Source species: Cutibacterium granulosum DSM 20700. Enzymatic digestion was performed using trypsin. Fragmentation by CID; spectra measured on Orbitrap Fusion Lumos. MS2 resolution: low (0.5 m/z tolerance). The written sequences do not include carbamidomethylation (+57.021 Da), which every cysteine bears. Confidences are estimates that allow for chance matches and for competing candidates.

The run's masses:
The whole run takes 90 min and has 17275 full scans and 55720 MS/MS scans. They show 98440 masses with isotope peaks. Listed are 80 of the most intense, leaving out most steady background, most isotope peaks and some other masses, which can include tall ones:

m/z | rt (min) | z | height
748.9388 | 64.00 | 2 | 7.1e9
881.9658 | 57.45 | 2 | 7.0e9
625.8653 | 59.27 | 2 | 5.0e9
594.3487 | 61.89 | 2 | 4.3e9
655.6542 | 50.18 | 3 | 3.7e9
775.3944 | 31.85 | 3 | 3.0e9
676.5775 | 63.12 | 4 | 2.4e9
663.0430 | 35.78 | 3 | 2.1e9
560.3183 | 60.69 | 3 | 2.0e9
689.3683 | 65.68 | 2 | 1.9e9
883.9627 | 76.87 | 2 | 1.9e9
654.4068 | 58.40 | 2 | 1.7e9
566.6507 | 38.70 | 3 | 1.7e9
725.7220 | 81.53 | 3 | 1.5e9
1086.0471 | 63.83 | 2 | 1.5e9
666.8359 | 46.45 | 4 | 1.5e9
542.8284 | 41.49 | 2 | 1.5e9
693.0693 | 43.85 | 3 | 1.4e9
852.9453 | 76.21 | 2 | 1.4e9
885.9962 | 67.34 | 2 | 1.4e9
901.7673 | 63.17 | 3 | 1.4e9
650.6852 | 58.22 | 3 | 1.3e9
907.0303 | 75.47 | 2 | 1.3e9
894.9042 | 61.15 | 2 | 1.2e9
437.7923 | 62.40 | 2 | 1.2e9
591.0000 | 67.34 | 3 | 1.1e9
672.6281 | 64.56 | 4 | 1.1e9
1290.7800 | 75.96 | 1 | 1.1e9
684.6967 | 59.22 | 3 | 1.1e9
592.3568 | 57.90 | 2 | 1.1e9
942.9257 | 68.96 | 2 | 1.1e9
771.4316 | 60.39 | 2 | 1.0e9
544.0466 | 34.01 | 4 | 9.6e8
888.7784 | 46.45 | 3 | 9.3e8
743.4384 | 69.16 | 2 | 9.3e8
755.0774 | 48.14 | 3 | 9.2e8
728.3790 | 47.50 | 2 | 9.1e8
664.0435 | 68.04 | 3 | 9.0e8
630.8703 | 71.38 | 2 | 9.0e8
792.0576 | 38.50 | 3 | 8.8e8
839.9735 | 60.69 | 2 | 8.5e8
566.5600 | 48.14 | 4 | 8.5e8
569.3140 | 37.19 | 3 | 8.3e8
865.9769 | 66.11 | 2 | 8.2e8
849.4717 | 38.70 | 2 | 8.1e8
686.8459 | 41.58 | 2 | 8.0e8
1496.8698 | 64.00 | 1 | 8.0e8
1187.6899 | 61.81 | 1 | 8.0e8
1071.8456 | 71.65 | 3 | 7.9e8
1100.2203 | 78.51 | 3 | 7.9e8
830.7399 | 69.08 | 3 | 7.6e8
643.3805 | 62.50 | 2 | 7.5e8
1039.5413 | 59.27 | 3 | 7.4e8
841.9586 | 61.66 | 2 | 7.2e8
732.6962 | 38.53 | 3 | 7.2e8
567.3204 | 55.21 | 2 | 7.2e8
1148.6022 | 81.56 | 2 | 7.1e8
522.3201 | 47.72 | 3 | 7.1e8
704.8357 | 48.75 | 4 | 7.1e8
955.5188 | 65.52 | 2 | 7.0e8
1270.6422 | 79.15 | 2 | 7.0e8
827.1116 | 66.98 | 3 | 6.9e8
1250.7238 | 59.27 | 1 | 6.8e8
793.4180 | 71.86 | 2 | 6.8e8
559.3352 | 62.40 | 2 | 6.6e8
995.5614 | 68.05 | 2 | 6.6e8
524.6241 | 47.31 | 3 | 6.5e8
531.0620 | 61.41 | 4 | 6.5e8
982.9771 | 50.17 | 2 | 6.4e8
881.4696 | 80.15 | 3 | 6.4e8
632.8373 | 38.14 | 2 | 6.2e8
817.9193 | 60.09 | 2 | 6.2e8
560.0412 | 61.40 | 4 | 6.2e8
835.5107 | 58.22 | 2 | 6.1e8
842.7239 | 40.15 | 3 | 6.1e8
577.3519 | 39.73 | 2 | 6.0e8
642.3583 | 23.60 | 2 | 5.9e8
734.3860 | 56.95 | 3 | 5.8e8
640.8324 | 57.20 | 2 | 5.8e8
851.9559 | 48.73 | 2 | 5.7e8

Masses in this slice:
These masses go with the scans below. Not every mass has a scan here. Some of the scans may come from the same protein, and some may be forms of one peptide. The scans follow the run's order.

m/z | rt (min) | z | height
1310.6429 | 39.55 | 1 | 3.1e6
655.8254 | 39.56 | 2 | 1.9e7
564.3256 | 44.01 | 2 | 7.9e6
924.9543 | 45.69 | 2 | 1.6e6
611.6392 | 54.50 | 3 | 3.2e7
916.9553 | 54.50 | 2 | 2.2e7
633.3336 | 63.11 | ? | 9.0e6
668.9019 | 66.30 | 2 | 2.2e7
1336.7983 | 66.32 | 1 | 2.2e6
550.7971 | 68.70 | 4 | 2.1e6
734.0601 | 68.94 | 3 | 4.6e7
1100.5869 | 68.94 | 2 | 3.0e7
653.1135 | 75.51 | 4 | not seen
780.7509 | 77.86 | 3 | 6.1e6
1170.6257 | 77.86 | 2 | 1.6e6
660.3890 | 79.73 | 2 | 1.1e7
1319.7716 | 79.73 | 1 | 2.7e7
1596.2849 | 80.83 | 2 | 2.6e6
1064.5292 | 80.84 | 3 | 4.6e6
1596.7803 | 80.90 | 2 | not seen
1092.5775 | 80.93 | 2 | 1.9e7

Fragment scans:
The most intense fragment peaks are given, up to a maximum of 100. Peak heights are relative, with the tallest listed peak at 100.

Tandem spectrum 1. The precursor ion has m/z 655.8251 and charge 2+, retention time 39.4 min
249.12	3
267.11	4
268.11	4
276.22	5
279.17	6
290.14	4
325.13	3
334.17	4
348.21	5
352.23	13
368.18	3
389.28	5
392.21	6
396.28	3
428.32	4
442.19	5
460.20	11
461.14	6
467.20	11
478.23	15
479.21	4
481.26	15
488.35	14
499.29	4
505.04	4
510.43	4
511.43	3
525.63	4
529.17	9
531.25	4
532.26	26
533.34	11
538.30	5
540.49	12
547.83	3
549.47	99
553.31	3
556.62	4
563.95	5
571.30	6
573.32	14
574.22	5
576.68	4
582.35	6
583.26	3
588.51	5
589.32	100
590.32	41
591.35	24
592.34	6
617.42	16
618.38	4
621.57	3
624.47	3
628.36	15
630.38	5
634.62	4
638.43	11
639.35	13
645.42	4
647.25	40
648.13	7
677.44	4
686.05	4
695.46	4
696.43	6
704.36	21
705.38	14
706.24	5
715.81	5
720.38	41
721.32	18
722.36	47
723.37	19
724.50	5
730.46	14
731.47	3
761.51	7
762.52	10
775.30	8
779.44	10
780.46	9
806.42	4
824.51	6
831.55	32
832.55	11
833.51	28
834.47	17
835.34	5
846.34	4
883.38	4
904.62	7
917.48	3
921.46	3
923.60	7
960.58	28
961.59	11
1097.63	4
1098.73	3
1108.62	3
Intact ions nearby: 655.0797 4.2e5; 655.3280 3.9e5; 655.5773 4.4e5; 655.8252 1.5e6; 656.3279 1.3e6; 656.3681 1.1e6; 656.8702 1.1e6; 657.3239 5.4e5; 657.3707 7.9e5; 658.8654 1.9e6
Putative peptide: GTFTAIMGPSGSGK
Conf.: confident, 99%
Protein: ABC transporter (L860_05985, A0A9X5LUA2)
Peak identities:
348.21: y(4)
532.26: y(6)
589.32: y(7)
720.38: y(8)
833.51: y(9)
478.23: b(5)
591.35: b(6)
722.36: b(7)
779.44: b(8)
571.30: y(7)-18
389.28: b(4)-18
460.20: b(5)-18
573.32: b(6)-18
704.36: b(7)-18
647.25: precursor-18^2+
479.21: b(5) iso1
533.34: y(6) iso1
574.22: b(6)-18 iso1
590.32: y(7) iso1
592.34: b(6) iso1
721.32: y(8) iso1
723.37: b(7) iso1
834.47: y(9) iso1

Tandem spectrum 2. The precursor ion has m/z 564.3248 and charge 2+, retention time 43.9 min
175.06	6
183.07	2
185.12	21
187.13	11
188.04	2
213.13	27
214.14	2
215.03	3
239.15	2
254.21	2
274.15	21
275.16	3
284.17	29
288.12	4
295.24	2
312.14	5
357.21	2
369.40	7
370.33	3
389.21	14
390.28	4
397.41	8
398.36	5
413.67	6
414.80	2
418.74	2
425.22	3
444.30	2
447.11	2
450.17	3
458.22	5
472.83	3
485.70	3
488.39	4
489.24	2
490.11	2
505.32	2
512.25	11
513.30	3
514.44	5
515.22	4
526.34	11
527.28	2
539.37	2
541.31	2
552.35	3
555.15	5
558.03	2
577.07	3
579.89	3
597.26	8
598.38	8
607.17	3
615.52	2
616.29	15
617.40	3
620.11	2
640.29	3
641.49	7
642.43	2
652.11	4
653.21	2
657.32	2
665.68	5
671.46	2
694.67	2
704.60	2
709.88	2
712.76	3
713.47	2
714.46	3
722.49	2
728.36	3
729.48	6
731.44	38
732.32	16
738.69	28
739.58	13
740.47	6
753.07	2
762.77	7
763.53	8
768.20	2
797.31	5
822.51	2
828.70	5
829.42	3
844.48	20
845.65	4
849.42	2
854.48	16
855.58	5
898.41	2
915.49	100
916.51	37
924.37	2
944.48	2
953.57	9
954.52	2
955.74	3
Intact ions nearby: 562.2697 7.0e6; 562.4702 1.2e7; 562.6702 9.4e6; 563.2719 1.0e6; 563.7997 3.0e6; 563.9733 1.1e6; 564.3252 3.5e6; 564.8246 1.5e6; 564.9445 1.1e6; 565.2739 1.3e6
Putative peptide: VIALDQVDVR
Conf.: confident, 99%
Protein: ABC transporter (L860_05985, A0A9X5LUA2)
Peak identities:
175.06: y(1)
274.15: y(2)
389.21: y(3)
488.39: y(4)
616.29: y(5)
731.44: y(6)
844.48: y(7)
915.49: y(8)
213.13: b(2)
284.17: b(3)
397.41: b(4)
512.25: b(5)
640.29: b(6)
854.48: b(8)
953.57: b(9)
598.38: y(5)-18
722.49: b(7)-17
185.12: a(2)
390.28: y(3) iso1
513.30: b(5) iso1
617.40: y(5) iso1
732.32: y(6) iso1
845.65: y(7) iso1
855.58: b(8) iso1
916.51: y(8) iso1
954.52: b(9) iso1

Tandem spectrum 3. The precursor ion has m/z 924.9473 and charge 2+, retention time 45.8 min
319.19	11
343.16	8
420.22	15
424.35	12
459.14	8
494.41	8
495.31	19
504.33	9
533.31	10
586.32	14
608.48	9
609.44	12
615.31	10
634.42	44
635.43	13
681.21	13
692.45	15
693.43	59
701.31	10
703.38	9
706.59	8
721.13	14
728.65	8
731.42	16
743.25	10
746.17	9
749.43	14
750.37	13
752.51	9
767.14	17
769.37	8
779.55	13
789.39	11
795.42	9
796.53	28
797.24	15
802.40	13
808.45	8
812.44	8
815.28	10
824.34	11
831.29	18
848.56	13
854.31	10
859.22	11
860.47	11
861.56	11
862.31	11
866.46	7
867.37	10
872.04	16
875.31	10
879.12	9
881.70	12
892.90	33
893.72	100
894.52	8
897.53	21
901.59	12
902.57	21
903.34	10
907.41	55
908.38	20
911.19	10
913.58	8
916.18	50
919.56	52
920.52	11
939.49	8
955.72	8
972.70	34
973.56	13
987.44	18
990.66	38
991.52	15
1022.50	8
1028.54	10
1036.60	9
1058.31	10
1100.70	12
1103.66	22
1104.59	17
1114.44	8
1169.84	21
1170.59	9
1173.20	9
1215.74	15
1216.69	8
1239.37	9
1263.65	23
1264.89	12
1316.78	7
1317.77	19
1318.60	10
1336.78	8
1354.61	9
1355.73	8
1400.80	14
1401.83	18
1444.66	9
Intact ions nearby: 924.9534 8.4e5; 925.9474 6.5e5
Putative peptide: STLM(ox)HCLAGLDTITSGR
Conf.: fairly confident, 90%
Protein: ABC transporter (L860_05985, A0A9X5LUA2)
Peak identities:
319.19: y(3)
420.22: y(4)
533.31: y(5)
634.42: y(6)
749.43: y(7)
919.56: y(9)
990.66: y(10)
1103.66: y(11)
1263.65: y(12)
1400.80: y(13)
881.70: y(16)^2+
586.32: b(5)
987.44: b(9)
494.41: b(9)^2+
1100.70: b(10)
1215.74: b(11)
1316.78: b(12)
731.42: y(7)-18
916.18: precursor-18^2+
635.43: y(6) iso1
920.52: y(9) iso1
991.52: y(10) iso1
1104.59: y(11) iso1
1216.69: b(11) iso1

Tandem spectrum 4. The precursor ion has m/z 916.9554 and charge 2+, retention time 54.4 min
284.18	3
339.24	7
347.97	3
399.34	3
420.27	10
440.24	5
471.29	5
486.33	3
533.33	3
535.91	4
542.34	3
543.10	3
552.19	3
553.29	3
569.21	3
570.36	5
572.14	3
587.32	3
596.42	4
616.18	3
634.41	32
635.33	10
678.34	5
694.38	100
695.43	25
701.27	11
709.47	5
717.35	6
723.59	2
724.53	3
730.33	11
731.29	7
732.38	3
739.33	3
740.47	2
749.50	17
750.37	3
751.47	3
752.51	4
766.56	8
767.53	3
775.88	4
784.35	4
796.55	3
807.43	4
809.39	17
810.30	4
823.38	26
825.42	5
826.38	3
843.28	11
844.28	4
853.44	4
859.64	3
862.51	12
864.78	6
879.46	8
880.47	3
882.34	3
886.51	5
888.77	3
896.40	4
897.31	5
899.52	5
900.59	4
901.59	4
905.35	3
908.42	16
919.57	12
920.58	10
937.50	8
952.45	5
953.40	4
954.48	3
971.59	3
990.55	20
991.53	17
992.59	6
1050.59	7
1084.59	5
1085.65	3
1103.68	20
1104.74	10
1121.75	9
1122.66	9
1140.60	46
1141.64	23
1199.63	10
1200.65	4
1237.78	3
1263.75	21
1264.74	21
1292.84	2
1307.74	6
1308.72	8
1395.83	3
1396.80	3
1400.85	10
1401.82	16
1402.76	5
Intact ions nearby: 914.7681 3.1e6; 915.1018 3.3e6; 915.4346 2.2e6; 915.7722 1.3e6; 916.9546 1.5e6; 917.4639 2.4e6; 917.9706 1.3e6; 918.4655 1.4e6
Compared with scan 3, the neutral mass is about 15.98 Da lighter. Recurring here: that scan's y(5), y(6), y(7), y(9), y(10), y(11), y(12) and y(13). Shifted by that mass: scan 3's b(5) to 570.36, b(9) to 971.59, b(10) to 1084.59, b(11) to 1199.63.
Putative peptide: STLMHCLAGLDTITSGR
Conf.: confident, 99%
Protein: ABC transporter (L860_05985, A0A9X5LUA2)
Peak identities:
420.27: y(4)
533.33: y(5)
634.41: y(6)
749.50: y(7)
862.51: y(8)
919.57: y(9)
990.55: y(10)
1103.68: y(11)
1263.75: y(12)
1400.85: y(13)
766.56: y(14)^2+
570.36: b(5)
730.33: b(6)
971.59: b(9)
1084.59: b(10)
1199.63: b(11)
284.18: b(3)-18
825.42: b(7)-18
896.40: b(8)-18
1395.83: b(13)-18
542.34: a(5)
886.51: a(8)
635.33: y(6) iso1
750.37: y(7) iso1
826.38: b(7)-18 iso1
1104.74: y(11) iso1
1200.65: b(11) iso1
1396.80: b(13)-18 iso1

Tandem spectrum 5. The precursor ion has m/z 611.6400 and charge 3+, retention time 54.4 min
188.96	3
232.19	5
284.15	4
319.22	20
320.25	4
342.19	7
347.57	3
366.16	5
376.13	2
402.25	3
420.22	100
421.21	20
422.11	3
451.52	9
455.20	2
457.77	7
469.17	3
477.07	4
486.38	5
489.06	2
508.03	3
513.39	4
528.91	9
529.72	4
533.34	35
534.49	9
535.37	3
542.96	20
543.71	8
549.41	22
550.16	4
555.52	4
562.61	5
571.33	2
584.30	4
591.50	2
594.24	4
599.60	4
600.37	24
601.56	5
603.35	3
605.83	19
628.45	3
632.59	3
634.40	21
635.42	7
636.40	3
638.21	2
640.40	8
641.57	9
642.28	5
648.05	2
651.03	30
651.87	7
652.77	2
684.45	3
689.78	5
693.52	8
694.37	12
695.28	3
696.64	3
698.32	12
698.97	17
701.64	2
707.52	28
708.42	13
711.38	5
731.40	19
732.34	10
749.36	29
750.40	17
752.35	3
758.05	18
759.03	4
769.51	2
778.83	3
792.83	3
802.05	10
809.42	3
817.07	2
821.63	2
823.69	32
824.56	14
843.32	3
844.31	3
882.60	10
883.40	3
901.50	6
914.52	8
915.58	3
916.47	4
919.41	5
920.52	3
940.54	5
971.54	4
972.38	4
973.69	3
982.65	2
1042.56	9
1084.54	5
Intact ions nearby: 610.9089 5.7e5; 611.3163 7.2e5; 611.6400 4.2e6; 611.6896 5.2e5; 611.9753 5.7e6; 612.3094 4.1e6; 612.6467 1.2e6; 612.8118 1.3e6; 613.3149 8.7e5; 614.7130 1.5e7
The same neutral mass as scan 4, at another charge and at about the same time. Recurring here: scan 4's b(9), b(10), y(4), y(5), y(6) and y(7).
Putative peptide: STLMHCLAGLDTITSGR
Conf.: confident, 99%
Protein: ABC transporter (L860_05985, A0A9X5LUA2)
Peak identities:
232.19: y(2)
319.22: y(3)
420.22: y(4)
533.34: y(5)
634.40: y(6)
749.36: y(7)
914.52: b(8)
457.77: b(8)^2+
971.54: b(9)
1084.54: b(10)
542.96: b(10)^2+
600.37: b(11)^2+
651.03: b(12)^2+
707.52: b(13)^2+
758.05: b(14)^2+
402.25: y(4)-18
731.40: y(7)-18
284.15: b(3)-18
698.32: b(13)-18^2+
605.83: precursor-18^3+
421.21: y(4) iso1
534.49: y(5) iso1
635.42: y(6) iso1
750.40: y(7) iso1
915.58: b(8) iso1

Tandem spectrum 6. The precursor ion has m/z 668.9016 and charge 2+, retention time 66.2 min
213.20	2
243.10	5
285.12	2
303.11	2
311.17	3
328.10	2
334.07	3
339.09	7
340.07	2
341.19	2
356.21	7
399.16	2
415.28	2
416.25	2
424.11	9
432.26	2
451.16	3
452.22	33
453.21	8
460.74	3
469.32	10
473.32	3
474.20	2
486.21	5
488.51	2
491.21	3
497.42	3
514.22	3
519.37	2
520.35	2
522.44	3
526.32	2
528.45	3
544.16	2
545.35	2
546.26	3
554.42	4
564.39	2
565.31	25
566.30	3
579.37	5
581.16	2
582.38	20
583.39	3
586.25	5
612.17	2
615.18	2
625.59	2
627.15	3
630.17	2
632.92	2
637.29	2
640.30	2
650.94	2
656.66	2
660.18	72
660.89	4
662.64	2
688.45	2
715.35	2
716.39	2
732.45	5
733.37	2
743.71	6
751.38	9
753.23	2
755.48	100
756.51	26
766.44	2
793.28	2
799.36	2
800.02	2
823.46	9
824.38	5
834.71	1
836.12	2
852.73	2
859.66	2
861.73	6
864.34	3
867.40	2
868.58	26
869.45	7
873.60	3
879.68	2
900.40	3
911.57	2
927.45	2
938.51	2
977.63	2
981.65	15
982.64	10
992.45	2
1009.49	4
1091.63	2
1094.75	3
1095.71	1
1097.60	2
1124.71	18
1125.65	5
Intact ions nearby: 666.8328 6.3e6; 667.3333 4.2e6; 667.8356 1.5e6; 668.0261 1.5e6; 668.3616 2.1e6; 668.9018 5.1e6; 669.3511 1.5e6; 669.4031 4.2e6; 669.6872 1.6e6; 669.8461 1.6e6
Putative peptide: QNILLPLELAGR
Conf.: confident, 99%
Protein: ABC transporter (L860_05985, A0A9X5LUA2)
Peak identities:
545.35: y(5)
755.48: y(7)
868.58: y(8)
981.65: y(9)
1094.75: y(10)
243.10: b(2)
356.21: b(3)
469.32: b(4)
582.38: b(5)
452.22: b(4)-17
565.31: b(5)-17
554.42: a(5)
660.18: precursor-18^2+
453.21: b(4)-17 iso1
566.30: b(5)-17 iso1
583.39: b(5) iso1
756.51: y(7) iso1
869.45: y(8) iso1
982.64: y(9) iso1
1095.71: y(10) iso1

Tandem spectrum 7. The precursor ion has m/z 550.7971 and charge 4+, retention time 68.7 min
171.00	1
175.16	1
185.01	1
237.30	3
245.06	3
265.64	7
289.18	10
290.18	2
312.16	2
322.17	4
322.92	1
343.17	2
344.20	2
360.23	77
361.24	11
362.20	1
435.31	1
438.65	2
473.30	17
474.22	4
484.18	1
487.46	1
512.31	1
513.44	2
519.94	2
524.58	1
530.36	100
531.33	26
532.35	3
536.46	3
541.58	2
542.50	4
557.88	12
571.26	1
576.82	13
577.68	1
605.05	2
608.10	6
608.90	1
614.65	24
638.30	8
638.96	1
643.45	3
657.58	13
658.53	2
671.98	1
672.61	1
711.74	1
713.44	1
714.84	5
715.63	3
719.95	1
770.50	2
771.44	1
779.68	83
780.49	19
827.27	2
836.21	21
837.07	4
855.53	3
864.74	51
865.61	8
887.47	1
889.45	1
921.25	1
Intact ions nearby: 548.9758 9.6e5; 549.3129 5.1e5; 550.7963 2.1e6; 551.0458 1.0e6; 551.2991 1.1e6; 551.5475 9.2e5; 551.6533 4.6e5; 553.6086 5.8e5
Putative peptide: KPDKELFDQIVDELGIANR
Conf.: confident, 99%
Protein: ABC transporter (L860_05985, A0A9X5LUA2)
Peak identities:
289.18: y(2)
360.23: y(3)
473.30: y(4)
237.30: y(4)^2+
530.36: y(5)
265.64: y(5)^2+
643.45: y(6)
322.17: y(6)^2+
608.10: b(10)^2+
657.58: b(11)^2+
714.84: b(12)^2+
779.68: b(13)^2+
836.21: b(14)^2+
557.88: b(14)^3+
864.74: b(15)^2+
576.82: b(15)^3+
855.53: b(15)-18^2+
614.65: y(11)^2+ or b(16)^3+
361.24: y(3) iso1
474.22: y(4) iso1
531.33: y(5) iso1

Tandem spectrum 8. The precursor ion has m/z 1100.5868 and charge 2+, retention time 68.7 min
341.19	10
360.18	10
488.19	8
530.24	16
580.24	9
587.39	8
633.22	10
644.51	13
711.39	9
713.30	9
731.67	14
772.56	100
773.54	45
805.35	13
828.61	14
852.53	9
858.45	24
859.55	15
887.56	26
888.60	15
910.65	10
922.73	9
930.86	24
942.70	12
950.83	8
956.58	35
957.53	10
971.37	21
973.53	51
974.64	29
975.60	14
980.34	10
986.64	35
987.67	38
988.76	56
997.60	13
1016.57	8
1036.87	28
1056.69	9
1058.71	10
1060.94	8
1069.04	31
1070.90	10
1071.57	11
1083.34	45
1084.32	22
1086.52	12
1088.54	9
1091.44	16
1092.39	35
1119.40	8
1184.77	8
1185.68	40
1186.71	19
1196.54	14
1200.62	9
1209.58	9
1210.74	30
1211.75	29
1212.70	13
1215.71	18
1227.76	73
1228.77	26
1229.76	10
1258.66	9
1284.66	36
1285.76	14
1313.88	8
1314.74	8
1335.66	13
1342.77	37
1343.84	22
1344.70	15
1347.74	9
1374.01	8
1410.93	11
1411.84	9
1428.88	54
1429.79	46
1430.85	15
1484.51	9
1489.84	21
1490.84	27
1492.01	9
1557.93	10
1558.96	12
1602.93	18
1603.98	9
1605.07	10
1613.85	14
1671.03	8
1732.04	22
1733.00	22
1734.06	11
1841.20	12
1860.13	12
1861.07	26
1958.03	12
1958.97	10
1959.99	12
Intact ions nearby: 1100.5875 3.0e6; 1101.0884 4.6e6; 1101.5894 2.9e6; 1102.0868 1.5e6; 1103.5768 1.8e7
Putative peptide: KPDKELFDQIVDELGIANR
Conf.: confident, 99%
Protein: ABC transporter (L860_05985, A0A9X5LUA2)
Peak identities:
360.18: y(3)
772.56: y(7)
887.56: y(8)
986.64: y(9)
1227.76: y(11)
1342.77: y(12)
1489.84: y(13)
1602.93: y(14)
1732.04: y(15)
1860.13: y(16)
930.86: y(16)^2+
1036.87: y(18)^2+
341.19: b(3)
711.39: b(6)
858.45: b(7)
973.53: b(8)
1313.88: b(11)
1428.88: b(12)
1557.93: b(13)
1671.03: b(14)
1841.20: b(16)
1210.74: y(11)-17
956.58: b(8)-17 or b(17)^2+
773.54: y(7) iso1
859.55: b(7) iso1
888.60: y(8) iso1
974.64: b(8) iso1
1211.75: y(11)-17 iso1
1228.77: y(11) iso1
1314.74: b(11) iso1
1343.84: y(12) iso1
1429.79: b(12) iso1
1603.98: y(14) iso1
1733.00: y(15) iso1

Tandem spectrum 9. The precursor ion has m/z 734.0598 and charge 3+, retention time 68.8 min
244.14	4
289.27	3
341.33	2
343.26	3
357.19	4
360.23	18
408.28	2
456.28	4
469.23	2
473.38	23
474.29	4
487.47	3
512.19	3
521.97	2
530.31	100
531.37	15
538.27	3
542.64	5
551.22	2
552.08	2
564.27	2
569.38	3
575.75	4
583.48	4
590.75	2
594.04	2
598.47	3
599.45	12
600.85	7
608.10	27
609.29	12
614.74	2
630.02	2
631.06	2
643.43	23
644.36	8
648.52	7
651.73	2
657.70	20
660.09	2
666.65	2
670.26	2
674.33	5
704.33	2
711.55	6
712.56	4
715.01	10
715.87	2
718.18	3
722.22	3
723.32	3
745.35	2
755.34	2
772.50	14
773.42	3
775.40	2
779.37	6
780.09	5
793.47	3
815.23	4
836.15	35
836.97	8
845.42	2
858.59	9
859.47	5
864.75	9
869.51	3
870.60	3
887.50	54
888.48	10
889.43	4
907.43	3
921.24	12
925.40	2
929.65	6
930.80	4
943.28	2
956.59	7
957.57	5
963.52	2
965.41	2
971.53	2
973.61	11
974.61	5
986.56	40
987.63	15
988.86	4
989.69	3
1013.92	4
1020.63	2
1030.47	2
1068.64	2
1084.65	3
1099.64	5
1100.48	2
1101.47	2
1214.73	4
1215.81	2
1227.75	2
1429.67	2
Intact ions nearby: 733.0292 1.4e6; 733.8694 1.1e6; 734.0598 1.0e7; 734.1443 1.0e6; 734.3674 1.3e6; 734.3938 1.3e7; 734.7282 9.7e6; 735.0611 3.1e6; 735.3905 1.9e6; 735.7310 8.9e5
Same neutral mass as scan 8, at another charge and at about the same time. The peaks in common include that scan's b(6), b(7), b(8), y(3), y(7), y(8), y(9) and y(11).
Putative peptide: KPDKELFDQIVDELGIANR
Conf.: confident, 99%
Protein: ABC transporter (L860_05985, A0A9X5LUA2)
Peak identities:
289.27: y(2)
360.23: y(3)
473.38: y(4)
530.31: y(5)
643.43: y(6)
772.50: y(7)
887.50: y(8)
986.56: y(9)
1099.64: y(10)
1227.75: y(11)
341.33: b(3)
469.23: b(4)
598.47: b(5)
711.55: b(6)
858.59: b(7)
973.61: b(8)
1214.73: b(10)
608.10: b(10)^2+
657.70: b(11)^2+
715.01: b(12)^2+
836.15: b(14)^2+
864.75: b(15)^2+
921.24: b(16)^2+
456.28: y(4)-17
869.51: y(8)-18
474.29: y(4) iso1
531.37: y(5) iso1
644.36: y(6) iso1
712.56: b(6) iso1
773.42: y(7) iso1
859.47: b(7) iso1
888.48: y(8) iso1
974.61: b(8) iso1
987.63: y(9) iso1
1100.48: y(10) iso1
1215.81: b(10) iso1

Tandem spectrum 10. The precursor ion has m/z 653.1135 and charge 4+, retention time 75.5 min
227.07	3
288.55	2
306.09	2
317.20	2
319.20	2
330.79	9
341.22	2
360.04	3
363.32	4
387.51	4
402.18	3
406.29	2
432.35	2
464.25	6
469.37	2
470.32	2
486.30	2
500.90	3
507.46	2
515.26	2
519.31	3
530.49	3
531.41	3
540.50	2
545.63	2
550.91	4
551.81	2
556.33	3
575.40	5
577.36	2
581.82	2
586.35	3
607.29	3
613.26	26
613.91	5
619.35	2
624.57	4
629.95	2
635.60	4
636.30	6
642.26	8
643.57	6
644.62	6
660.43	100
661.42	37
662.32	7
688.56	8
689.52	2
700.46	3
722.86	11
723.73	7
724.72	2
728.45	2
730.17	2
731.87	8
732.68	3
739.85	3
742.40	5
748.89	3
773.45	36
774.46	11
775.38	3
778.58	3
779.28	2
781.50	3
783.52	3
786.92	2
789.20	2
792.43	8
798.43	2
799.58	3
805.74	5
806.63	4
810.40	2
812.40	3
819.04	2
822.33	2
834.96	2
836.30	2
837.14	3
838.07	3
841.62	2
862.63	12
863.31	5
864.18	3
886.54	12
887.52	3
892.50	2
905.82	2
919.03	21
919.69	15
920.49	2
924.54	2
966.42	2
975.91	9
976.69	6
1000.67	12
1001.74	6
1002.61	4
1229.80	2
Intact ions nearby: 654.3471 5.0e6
Putative peptide: LRREEVGFIFQSFNLLPMLTAK
Conf.: confident, 99%
Protein: ABC transporter (L860_05985, A0A9X5LUA2)
Peak identities:
319.20: y(3)
432.35: y(4)
660.43: y(6)
330.79: y(6)^2+
773.45: y(7)
886.54: y(8)
1000.67: y(9)
783.52: b(6)
862.63: b(14)^2+
919.03: b(15)^2+
613.26: b(15)^3+
975.91: b(16)^2+
722.86: b(12)-18^2+
661.42: y(6) iso1
774.46: y(7) iso1
887.52: y(8) iso1
1001.74: y(9) iso1

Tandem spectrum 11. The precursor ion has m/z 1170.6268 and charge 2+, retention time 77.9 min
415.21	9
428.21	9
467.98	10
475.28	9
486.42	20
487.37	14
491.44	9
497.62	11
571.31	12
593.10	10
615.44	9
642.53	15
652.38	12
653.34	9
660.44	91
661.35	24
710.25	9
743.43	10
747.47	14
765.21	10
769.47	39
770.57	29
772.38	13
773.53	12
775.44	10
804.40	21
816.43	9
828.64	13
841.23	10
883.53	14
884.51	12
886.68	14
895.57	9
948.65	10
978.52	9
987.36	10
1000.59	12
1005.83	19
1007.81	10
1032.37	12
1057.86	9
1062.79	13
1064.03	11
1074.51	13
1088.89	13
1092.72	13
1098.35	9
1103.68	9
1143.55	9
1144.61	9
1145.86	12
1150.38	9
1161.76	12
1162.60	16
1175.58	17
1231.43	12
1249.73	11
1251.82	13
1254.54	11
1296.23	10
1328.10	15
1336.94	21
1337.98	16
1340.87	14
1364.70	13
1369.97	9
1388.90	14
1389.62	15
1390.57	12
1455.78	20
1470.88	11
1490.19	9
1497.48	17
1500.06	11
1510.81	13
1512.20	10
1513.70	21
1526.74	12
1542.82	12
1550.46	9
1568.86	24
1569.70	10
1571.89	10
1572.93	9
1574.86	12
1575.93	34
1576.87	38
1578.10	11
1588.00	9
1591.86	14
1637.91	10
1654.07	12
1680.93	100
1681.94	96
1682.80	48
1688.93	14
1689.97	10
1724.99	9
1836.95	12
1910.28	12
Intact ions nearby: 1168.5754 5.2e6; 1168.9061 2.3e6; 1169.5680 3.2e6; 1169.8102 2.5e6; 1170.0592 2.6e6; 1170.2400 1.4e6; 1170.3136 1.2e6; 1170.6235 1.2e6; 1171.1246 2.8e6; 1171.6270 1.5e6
Relative to scan 10, the neutral mass is about 269.19 Da lighter. The peaks in common include scan 10's y(6), y(8) and y(9).
Putative peptide: REEVGFIFQSFNLLPMLTAK
Conf.: fairly confident, 90%
Protein: ABC transporter (L860_05985, A0A9X5LUA2)
Peak identities:
660.44: y(6)
886.68: y(8)
1000.59: y(9)
1092.72: y(19)^2+
415.21: b(3)
571.31: b(5)
978.52: b(8)
1680.93: b(14)
1175.58: b(10)-18
1161.76: precursor-18^2+
661.35: y(6) iso1
1681.94: b(14) iso1

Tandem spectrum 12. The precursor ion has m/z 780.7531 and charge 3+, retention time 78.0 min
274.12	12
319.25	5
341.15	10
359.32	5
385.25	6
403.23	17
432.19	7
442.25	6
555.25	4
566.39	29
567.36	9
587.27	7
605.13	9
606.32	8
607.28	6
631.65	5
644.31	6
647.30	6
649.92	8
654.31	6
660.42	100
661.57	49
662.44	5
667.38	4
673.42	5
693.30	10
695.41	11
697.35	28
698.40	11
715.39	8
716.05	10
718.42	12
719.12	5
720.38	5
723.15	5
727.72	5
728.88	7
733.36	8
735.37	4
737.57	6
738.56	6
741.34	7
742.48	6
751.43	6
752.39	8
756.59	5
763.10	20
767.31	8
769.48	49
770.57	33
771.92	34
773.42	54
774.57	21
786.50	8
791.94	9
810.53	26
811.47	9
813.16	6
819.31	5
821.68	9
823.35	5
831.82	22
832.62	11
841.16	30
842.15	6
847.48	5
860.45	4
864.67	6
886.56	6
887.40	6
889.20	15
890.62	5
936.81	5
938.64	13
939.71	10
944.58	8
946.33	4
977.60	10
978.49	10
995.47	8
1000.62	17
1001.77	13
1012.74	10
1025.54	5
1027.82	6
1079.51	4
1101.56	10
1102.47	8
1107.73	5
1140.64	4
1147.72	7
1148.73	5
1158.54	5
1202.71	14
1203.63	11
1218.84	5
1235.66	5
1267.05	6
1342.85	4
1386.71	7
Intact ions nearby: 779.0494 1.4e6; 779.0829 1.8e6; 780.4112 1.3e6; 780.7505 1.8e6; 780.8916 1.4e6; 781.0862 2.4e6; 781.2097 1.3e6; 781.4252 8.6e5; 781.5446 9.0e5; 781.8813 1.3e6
The same neutral mass as scan 11, at another charge and at about the same time. Shared peaks include that scan's y(6), y(8) and y(9).
Putative peptide: REEVGFIFQSFNLLPMLTAK
Conf.: confident, 99%
Protein: ABC transporter (L860_05985, A0A9X5LUA2)
Peak identities:
319.25: y(3)
660.42: y(6)
773.42: y(7)
886.56: y(8)
1000.62: y(9)
1147.72: y(10)
718.42: b(6)
841.16: b(14)^2+
661.57: y(6) iso1
774.57: y(7) iso1
1001.77: y(9) iso1
1148.73: y(10) iso1

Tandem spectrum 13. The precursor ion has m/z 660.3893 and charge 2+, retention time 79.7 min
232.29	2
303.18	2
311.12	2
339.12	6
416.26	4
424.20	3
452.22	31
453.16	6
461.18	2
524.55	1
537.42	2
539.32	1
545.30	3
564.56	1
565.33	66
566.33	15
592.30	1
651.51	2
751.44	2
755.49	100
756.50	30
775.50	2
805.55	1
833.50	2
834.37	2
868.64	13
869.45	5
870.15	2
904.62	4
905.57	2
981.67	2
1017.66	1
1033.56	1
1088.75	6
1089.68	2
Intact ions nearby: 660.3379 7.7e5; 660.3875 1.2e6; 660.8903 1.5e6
Compared with scan 6, the neutral mass is about 17.02 Da lighter. Shared peaks include scan 6's y(5), y(7) and y(8). Moved by the same mass: that scan's b(3) to 339.12, b(4) to 452.22, b(5) to 565.33.
Putative peptide: (pyro)-QNILLPLELAGR
Conf.: confident, 99%
Protein: ABC transporter (L860_05985, A0A9X5LUA2)
Peak identities:
303.18: y(3)
416.26: y(4)
545.30: y(5)
755.49: y(7)
868.64: y(8)
339.12: b(3)
452.22: b(4)
565.33: b(5)
775.50: b(7)
904.62: b(8)
1017.66: b(9)
1088.75: b(10)
424.20: a(4)
453.16: b(4) iso1
566.33: b(5) iso1
756.50: y(7) iso1
869.45: y(8) iso1
905.57: b(8) iso1
1089.68: b(10) iso1

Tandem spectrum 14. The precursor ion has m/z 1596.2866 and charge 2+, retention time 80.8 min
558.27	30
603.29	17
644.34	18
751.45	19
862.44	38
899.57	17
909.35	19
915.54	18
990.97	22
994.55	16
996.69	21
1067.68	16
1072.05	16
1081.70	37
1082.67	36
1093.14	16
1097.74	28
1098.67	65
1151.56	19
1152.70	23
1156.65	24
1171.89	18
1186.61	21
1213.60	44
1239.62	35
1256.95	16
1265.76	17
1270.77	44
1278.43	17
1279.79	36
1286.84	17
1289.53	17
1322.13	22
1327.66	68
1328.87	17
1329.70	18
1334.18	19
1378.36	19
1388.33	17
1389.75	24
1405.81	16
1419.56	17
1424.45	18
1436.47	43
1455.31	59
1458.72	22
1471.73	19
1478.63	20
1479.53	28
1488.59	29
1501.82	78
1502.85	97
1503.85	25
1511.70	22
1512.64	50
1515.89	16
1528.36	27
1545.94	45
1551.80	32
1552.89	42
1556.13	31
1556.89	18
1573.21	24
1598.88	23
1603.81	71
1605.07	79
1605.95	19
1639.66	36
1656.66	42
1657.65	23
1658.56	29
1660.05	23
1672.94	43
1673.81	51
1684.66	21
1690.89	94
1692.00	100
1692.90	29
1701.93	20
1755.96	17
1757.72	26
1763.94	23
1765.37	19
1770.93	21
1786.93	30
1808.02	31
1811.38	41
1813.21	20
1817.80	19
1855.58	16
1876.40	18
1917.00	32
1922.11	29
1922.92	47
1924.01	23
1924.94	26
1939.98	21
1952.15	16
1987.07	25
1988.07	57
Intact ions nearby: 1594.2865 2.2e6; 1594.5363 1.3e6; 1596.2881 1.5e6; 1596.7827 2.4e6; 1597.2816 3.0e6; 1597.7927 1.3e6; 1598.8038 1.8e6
Putative peptide: ALMLFDGHIVDDFESPQAETISTALASLEA
Conf.: fairly confident, 90%
Protein: ABC transporter (L860_05985, A0A9X5LUA2)
Peak identities:
603.29: y(6)
862.44: y(9)
1501.82: y(15)
1097.74: b(10)
1327.66: b(12)
1603.81: b(14)
1690.89: b(15)
1987.07: b(18)
558.27: b(5)-18
1551.80: b(29)^2+ or y(29)-18^2+
1692.00: b(15) iso1

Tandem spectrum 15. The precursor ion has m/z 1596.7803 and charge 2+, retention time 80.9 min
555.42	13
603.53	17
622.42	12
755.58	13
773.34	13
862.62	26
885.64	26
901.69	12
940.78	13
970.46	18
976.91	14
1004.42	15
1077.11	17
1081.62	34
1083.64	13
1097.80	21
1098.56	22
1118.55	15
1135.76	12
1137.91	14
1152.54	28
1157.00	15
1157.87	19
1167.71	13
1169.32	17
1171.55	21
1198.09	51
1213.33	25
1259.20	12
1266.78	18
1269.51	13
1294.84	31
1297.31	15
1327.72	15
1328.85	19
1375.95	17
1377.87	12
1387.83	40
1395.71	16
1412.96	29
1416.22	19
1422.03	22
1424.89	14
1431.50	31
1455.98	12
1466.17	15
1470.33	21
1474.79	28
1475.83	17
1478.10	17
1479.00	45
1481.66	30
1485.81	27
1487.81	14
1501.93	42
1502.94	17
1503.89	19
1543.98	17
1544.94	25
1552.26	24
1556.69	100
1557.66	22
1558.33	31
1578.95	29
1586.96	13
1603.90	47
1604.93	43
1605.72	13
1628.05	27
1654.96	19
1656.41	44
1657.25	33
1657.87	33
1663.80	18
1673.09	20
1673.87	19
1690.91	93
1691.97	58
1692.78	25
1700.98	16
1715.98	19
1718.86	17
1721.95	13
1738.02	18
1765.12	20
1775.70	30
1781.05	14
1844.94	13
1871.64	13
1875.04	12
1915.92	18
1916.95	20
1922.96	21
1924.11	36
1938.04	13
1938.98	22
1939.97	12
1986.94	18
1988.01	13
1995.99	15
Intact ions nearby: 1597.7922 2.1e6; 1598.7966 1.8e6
Putative peptide: ALMLFDGHIVDDFESPQ(deam)AETISTALASLEA
Conf.: tentative, 40%
Could also be: ALMLFDGHIVDDFESPQAETISTALASLEA via the M+1 peak (doubtful, 15%); something else (tentative, 45%)
The extra dalton could be deamidation or an isotope peak.
Protein: ABC transporter (L860_05985, A0A9X5LUA2), if the peptide is right
Peak identities, assuming the first:
603.53: y(6)
862.62: y(9)
1718.86: y(17)
885.64: b(8)
1097.80: b(10)
1327.72: b(12)
1474.79: b(13)
1603.90: b(14)
1690.91: b(15)
1431.50: b(27)^2+
1485.81: y(15)-17
1387.83: b(26)^2+ or y(14)-18
1475.83: b(13) iso1
1604.93: b(14) iso1
1691.97: b(15) iso1

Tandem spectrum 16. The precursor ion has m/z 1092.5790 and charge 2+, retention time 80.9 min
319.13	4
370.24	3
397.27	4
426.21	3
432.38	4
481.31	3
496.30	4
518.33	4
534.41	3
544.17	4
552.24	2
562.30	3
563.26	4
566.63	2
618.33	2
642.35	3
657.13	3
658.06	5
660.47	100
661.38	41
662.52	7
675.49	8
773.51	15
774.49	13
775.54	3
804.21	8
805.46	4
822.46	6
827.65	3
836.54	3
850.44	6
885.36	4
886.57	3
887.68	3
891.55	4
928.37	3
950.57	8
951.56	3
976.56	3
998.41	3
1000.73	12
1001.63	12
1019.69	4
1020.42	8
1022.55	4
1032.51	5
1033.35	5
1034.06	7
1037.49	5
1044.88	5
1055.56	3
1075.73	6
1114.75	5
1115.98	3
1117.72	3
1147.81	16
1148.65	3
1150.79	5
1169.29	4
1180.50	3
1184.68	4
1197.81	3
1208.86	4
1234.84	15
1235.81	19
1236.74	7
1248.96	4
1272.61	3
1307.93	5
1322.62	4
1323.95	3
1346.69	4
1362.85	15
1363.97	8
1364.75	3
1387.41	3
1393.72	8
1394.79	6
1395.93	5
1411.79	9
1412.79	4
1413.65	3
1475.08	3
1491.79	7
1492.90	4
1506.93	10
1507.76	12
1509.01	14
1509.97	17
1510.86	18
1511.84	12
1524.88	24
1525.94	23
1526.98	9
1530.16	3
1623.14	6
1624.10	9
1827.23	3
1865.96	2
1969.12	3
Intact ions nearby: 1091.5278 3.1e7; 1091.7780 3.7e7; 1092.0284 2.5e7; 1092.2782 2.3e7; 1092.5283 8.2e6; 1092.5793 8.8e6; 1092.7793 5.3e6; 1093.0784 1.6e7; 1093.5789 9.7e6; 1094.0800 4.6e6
Relative to scan 12, the neutral mass is about 156.09 Da lighter. The peaks in common include scan 12's y(6), y(7), y(9) and y(10). Shifted by that mass: that scan's b(6) to 562.30 (b(5) here).
Putative peptide: EEVGFIFQSFNLLPMLTAK
Conf.: confident, 99%
Protein: ABC transporter (L860_05985, A0A9X5LUA2)
Peak identities:
432.38: y(4)
660.47: y(6)
773.51: y(7)
1000.73: y(9)
1147.81: y(10)
1234.84: y(11)
1362.85: y(12)
1509.97: y(13)
1623.14: y(14)
1827.23: y(16)
562.30: b(5)
675.49: b(6)
822.46: b(7)
950.57: b(8)
1037.49: b(9)
1184.68: b(10)
1411.79: b(12)
1524.88: b(13)
1865.96: b(16)
397.27: b(4)-18
1393.72: b(12)-18
1506.93: b(13)-18
1507.76: b(13)-17
534.41: a(5)
661.38: y(6) iso1
951.56: b(8) iso1
1148.65: y(10) iso1
1363.97: y(12) iso1
1412.79: b(12) iso1
1510.86: y(13) iso1
1525.94: b(13) iso1

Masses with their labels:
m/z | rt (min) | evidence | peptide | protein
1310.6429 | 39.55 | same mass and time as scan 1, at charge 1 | GTFTAIMGPSGSGK | ABC transporter (A0A9X5LUA2)
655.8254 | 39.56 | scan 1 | GTFTAIMGPSGSGK | ABC transporter (A0A9X5LUA2)
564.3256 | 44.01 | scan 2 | VIALDQVDVR | ABC transporter (A0A9X5LUA2)
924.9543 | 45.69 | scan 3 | STLM(ox)HCLAGLDTITSGR | ABC transporter (A0A9X5LUA2)
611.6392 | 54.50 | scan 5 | STLMHCLAGLDTITSGR | ABC transporter (A0A9X5LUA2)
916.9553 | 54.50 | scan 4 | STLMHCLAGLDTITSGR | ABC transporter (A0A9X5LUA2)
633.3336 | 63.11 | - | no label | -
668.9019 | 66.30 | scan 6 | QNILLPLELAGR | ABC transporter (A0A9X5LUA2)
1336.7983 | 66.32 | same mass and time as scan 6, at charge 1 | QNILLPLELAGR | ABC transporter (A0A9X5LUA2)
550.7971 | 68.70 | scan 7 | KPDKELFDQIVDELGIANR | ABC transporter (A0A9X5LUA2)
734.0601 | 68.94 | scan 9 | KPDKELFDQIVDELGIANR | ABC transporter (A0A9X5LUA2)
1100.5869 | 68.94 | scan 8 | KPDKELFDQIVDELGIANR | ABC transporter (A0A9X5LUA2)
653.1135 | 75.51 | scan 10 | LRREEVGFIFQSFNLLPMLTAK | ABC transporter (A0A9X5LUA2)
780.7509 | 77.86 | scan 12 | REEVGFIFQSFNLLPMLTAK | ABC transporter (A0A9X5LUA2)
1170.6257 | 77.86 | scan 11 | REEVGFIFQSFNLLPMLTAK | ABC transporter (A0A9X5LUA2)
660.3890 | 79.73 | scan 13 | (pyro)-QNILLPLELAGR | ABC transporter (A0A9X5LUA2)
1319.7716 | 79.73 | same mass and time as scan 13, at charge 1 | (pyro)-QNILLPLELAGR | ABC transporter (A0A9X5LUA2)
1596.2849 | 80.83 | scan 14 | ALMLFDGHIVDDFESPQAETISTALASLEA | ABC transporter (A0A9X5LUA2)
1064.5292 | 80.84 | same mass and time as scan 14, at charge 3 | ALMLFDGHIVDDFESPQAETISTALASLEA | ABC transporter (A0A9X5LUA2)
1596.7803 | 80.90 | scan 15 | ALMLFDGHIVDDFESPQ(deam)AETISTALASLEA (only a guess) | ABC transporter (A0A9X5LUA2), if the peptide is right
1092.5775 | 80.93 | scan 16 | EEVGFIFQSFNLLPMLTAK | ABC transporter (A0A9X5LUA2)

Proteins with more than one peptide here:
- Scans 1, 2, 3, 4, 5, 6, 7, 8, 9, 10, 11, 12, 13, 14 and 16: 9 peptides of ABC transporter (L860_05985, A0A9X5LUA2). These scans cover residues 14-23, 27-57, 76-128 and 205-234 of its 234 residues. Scan 15 may belong here too.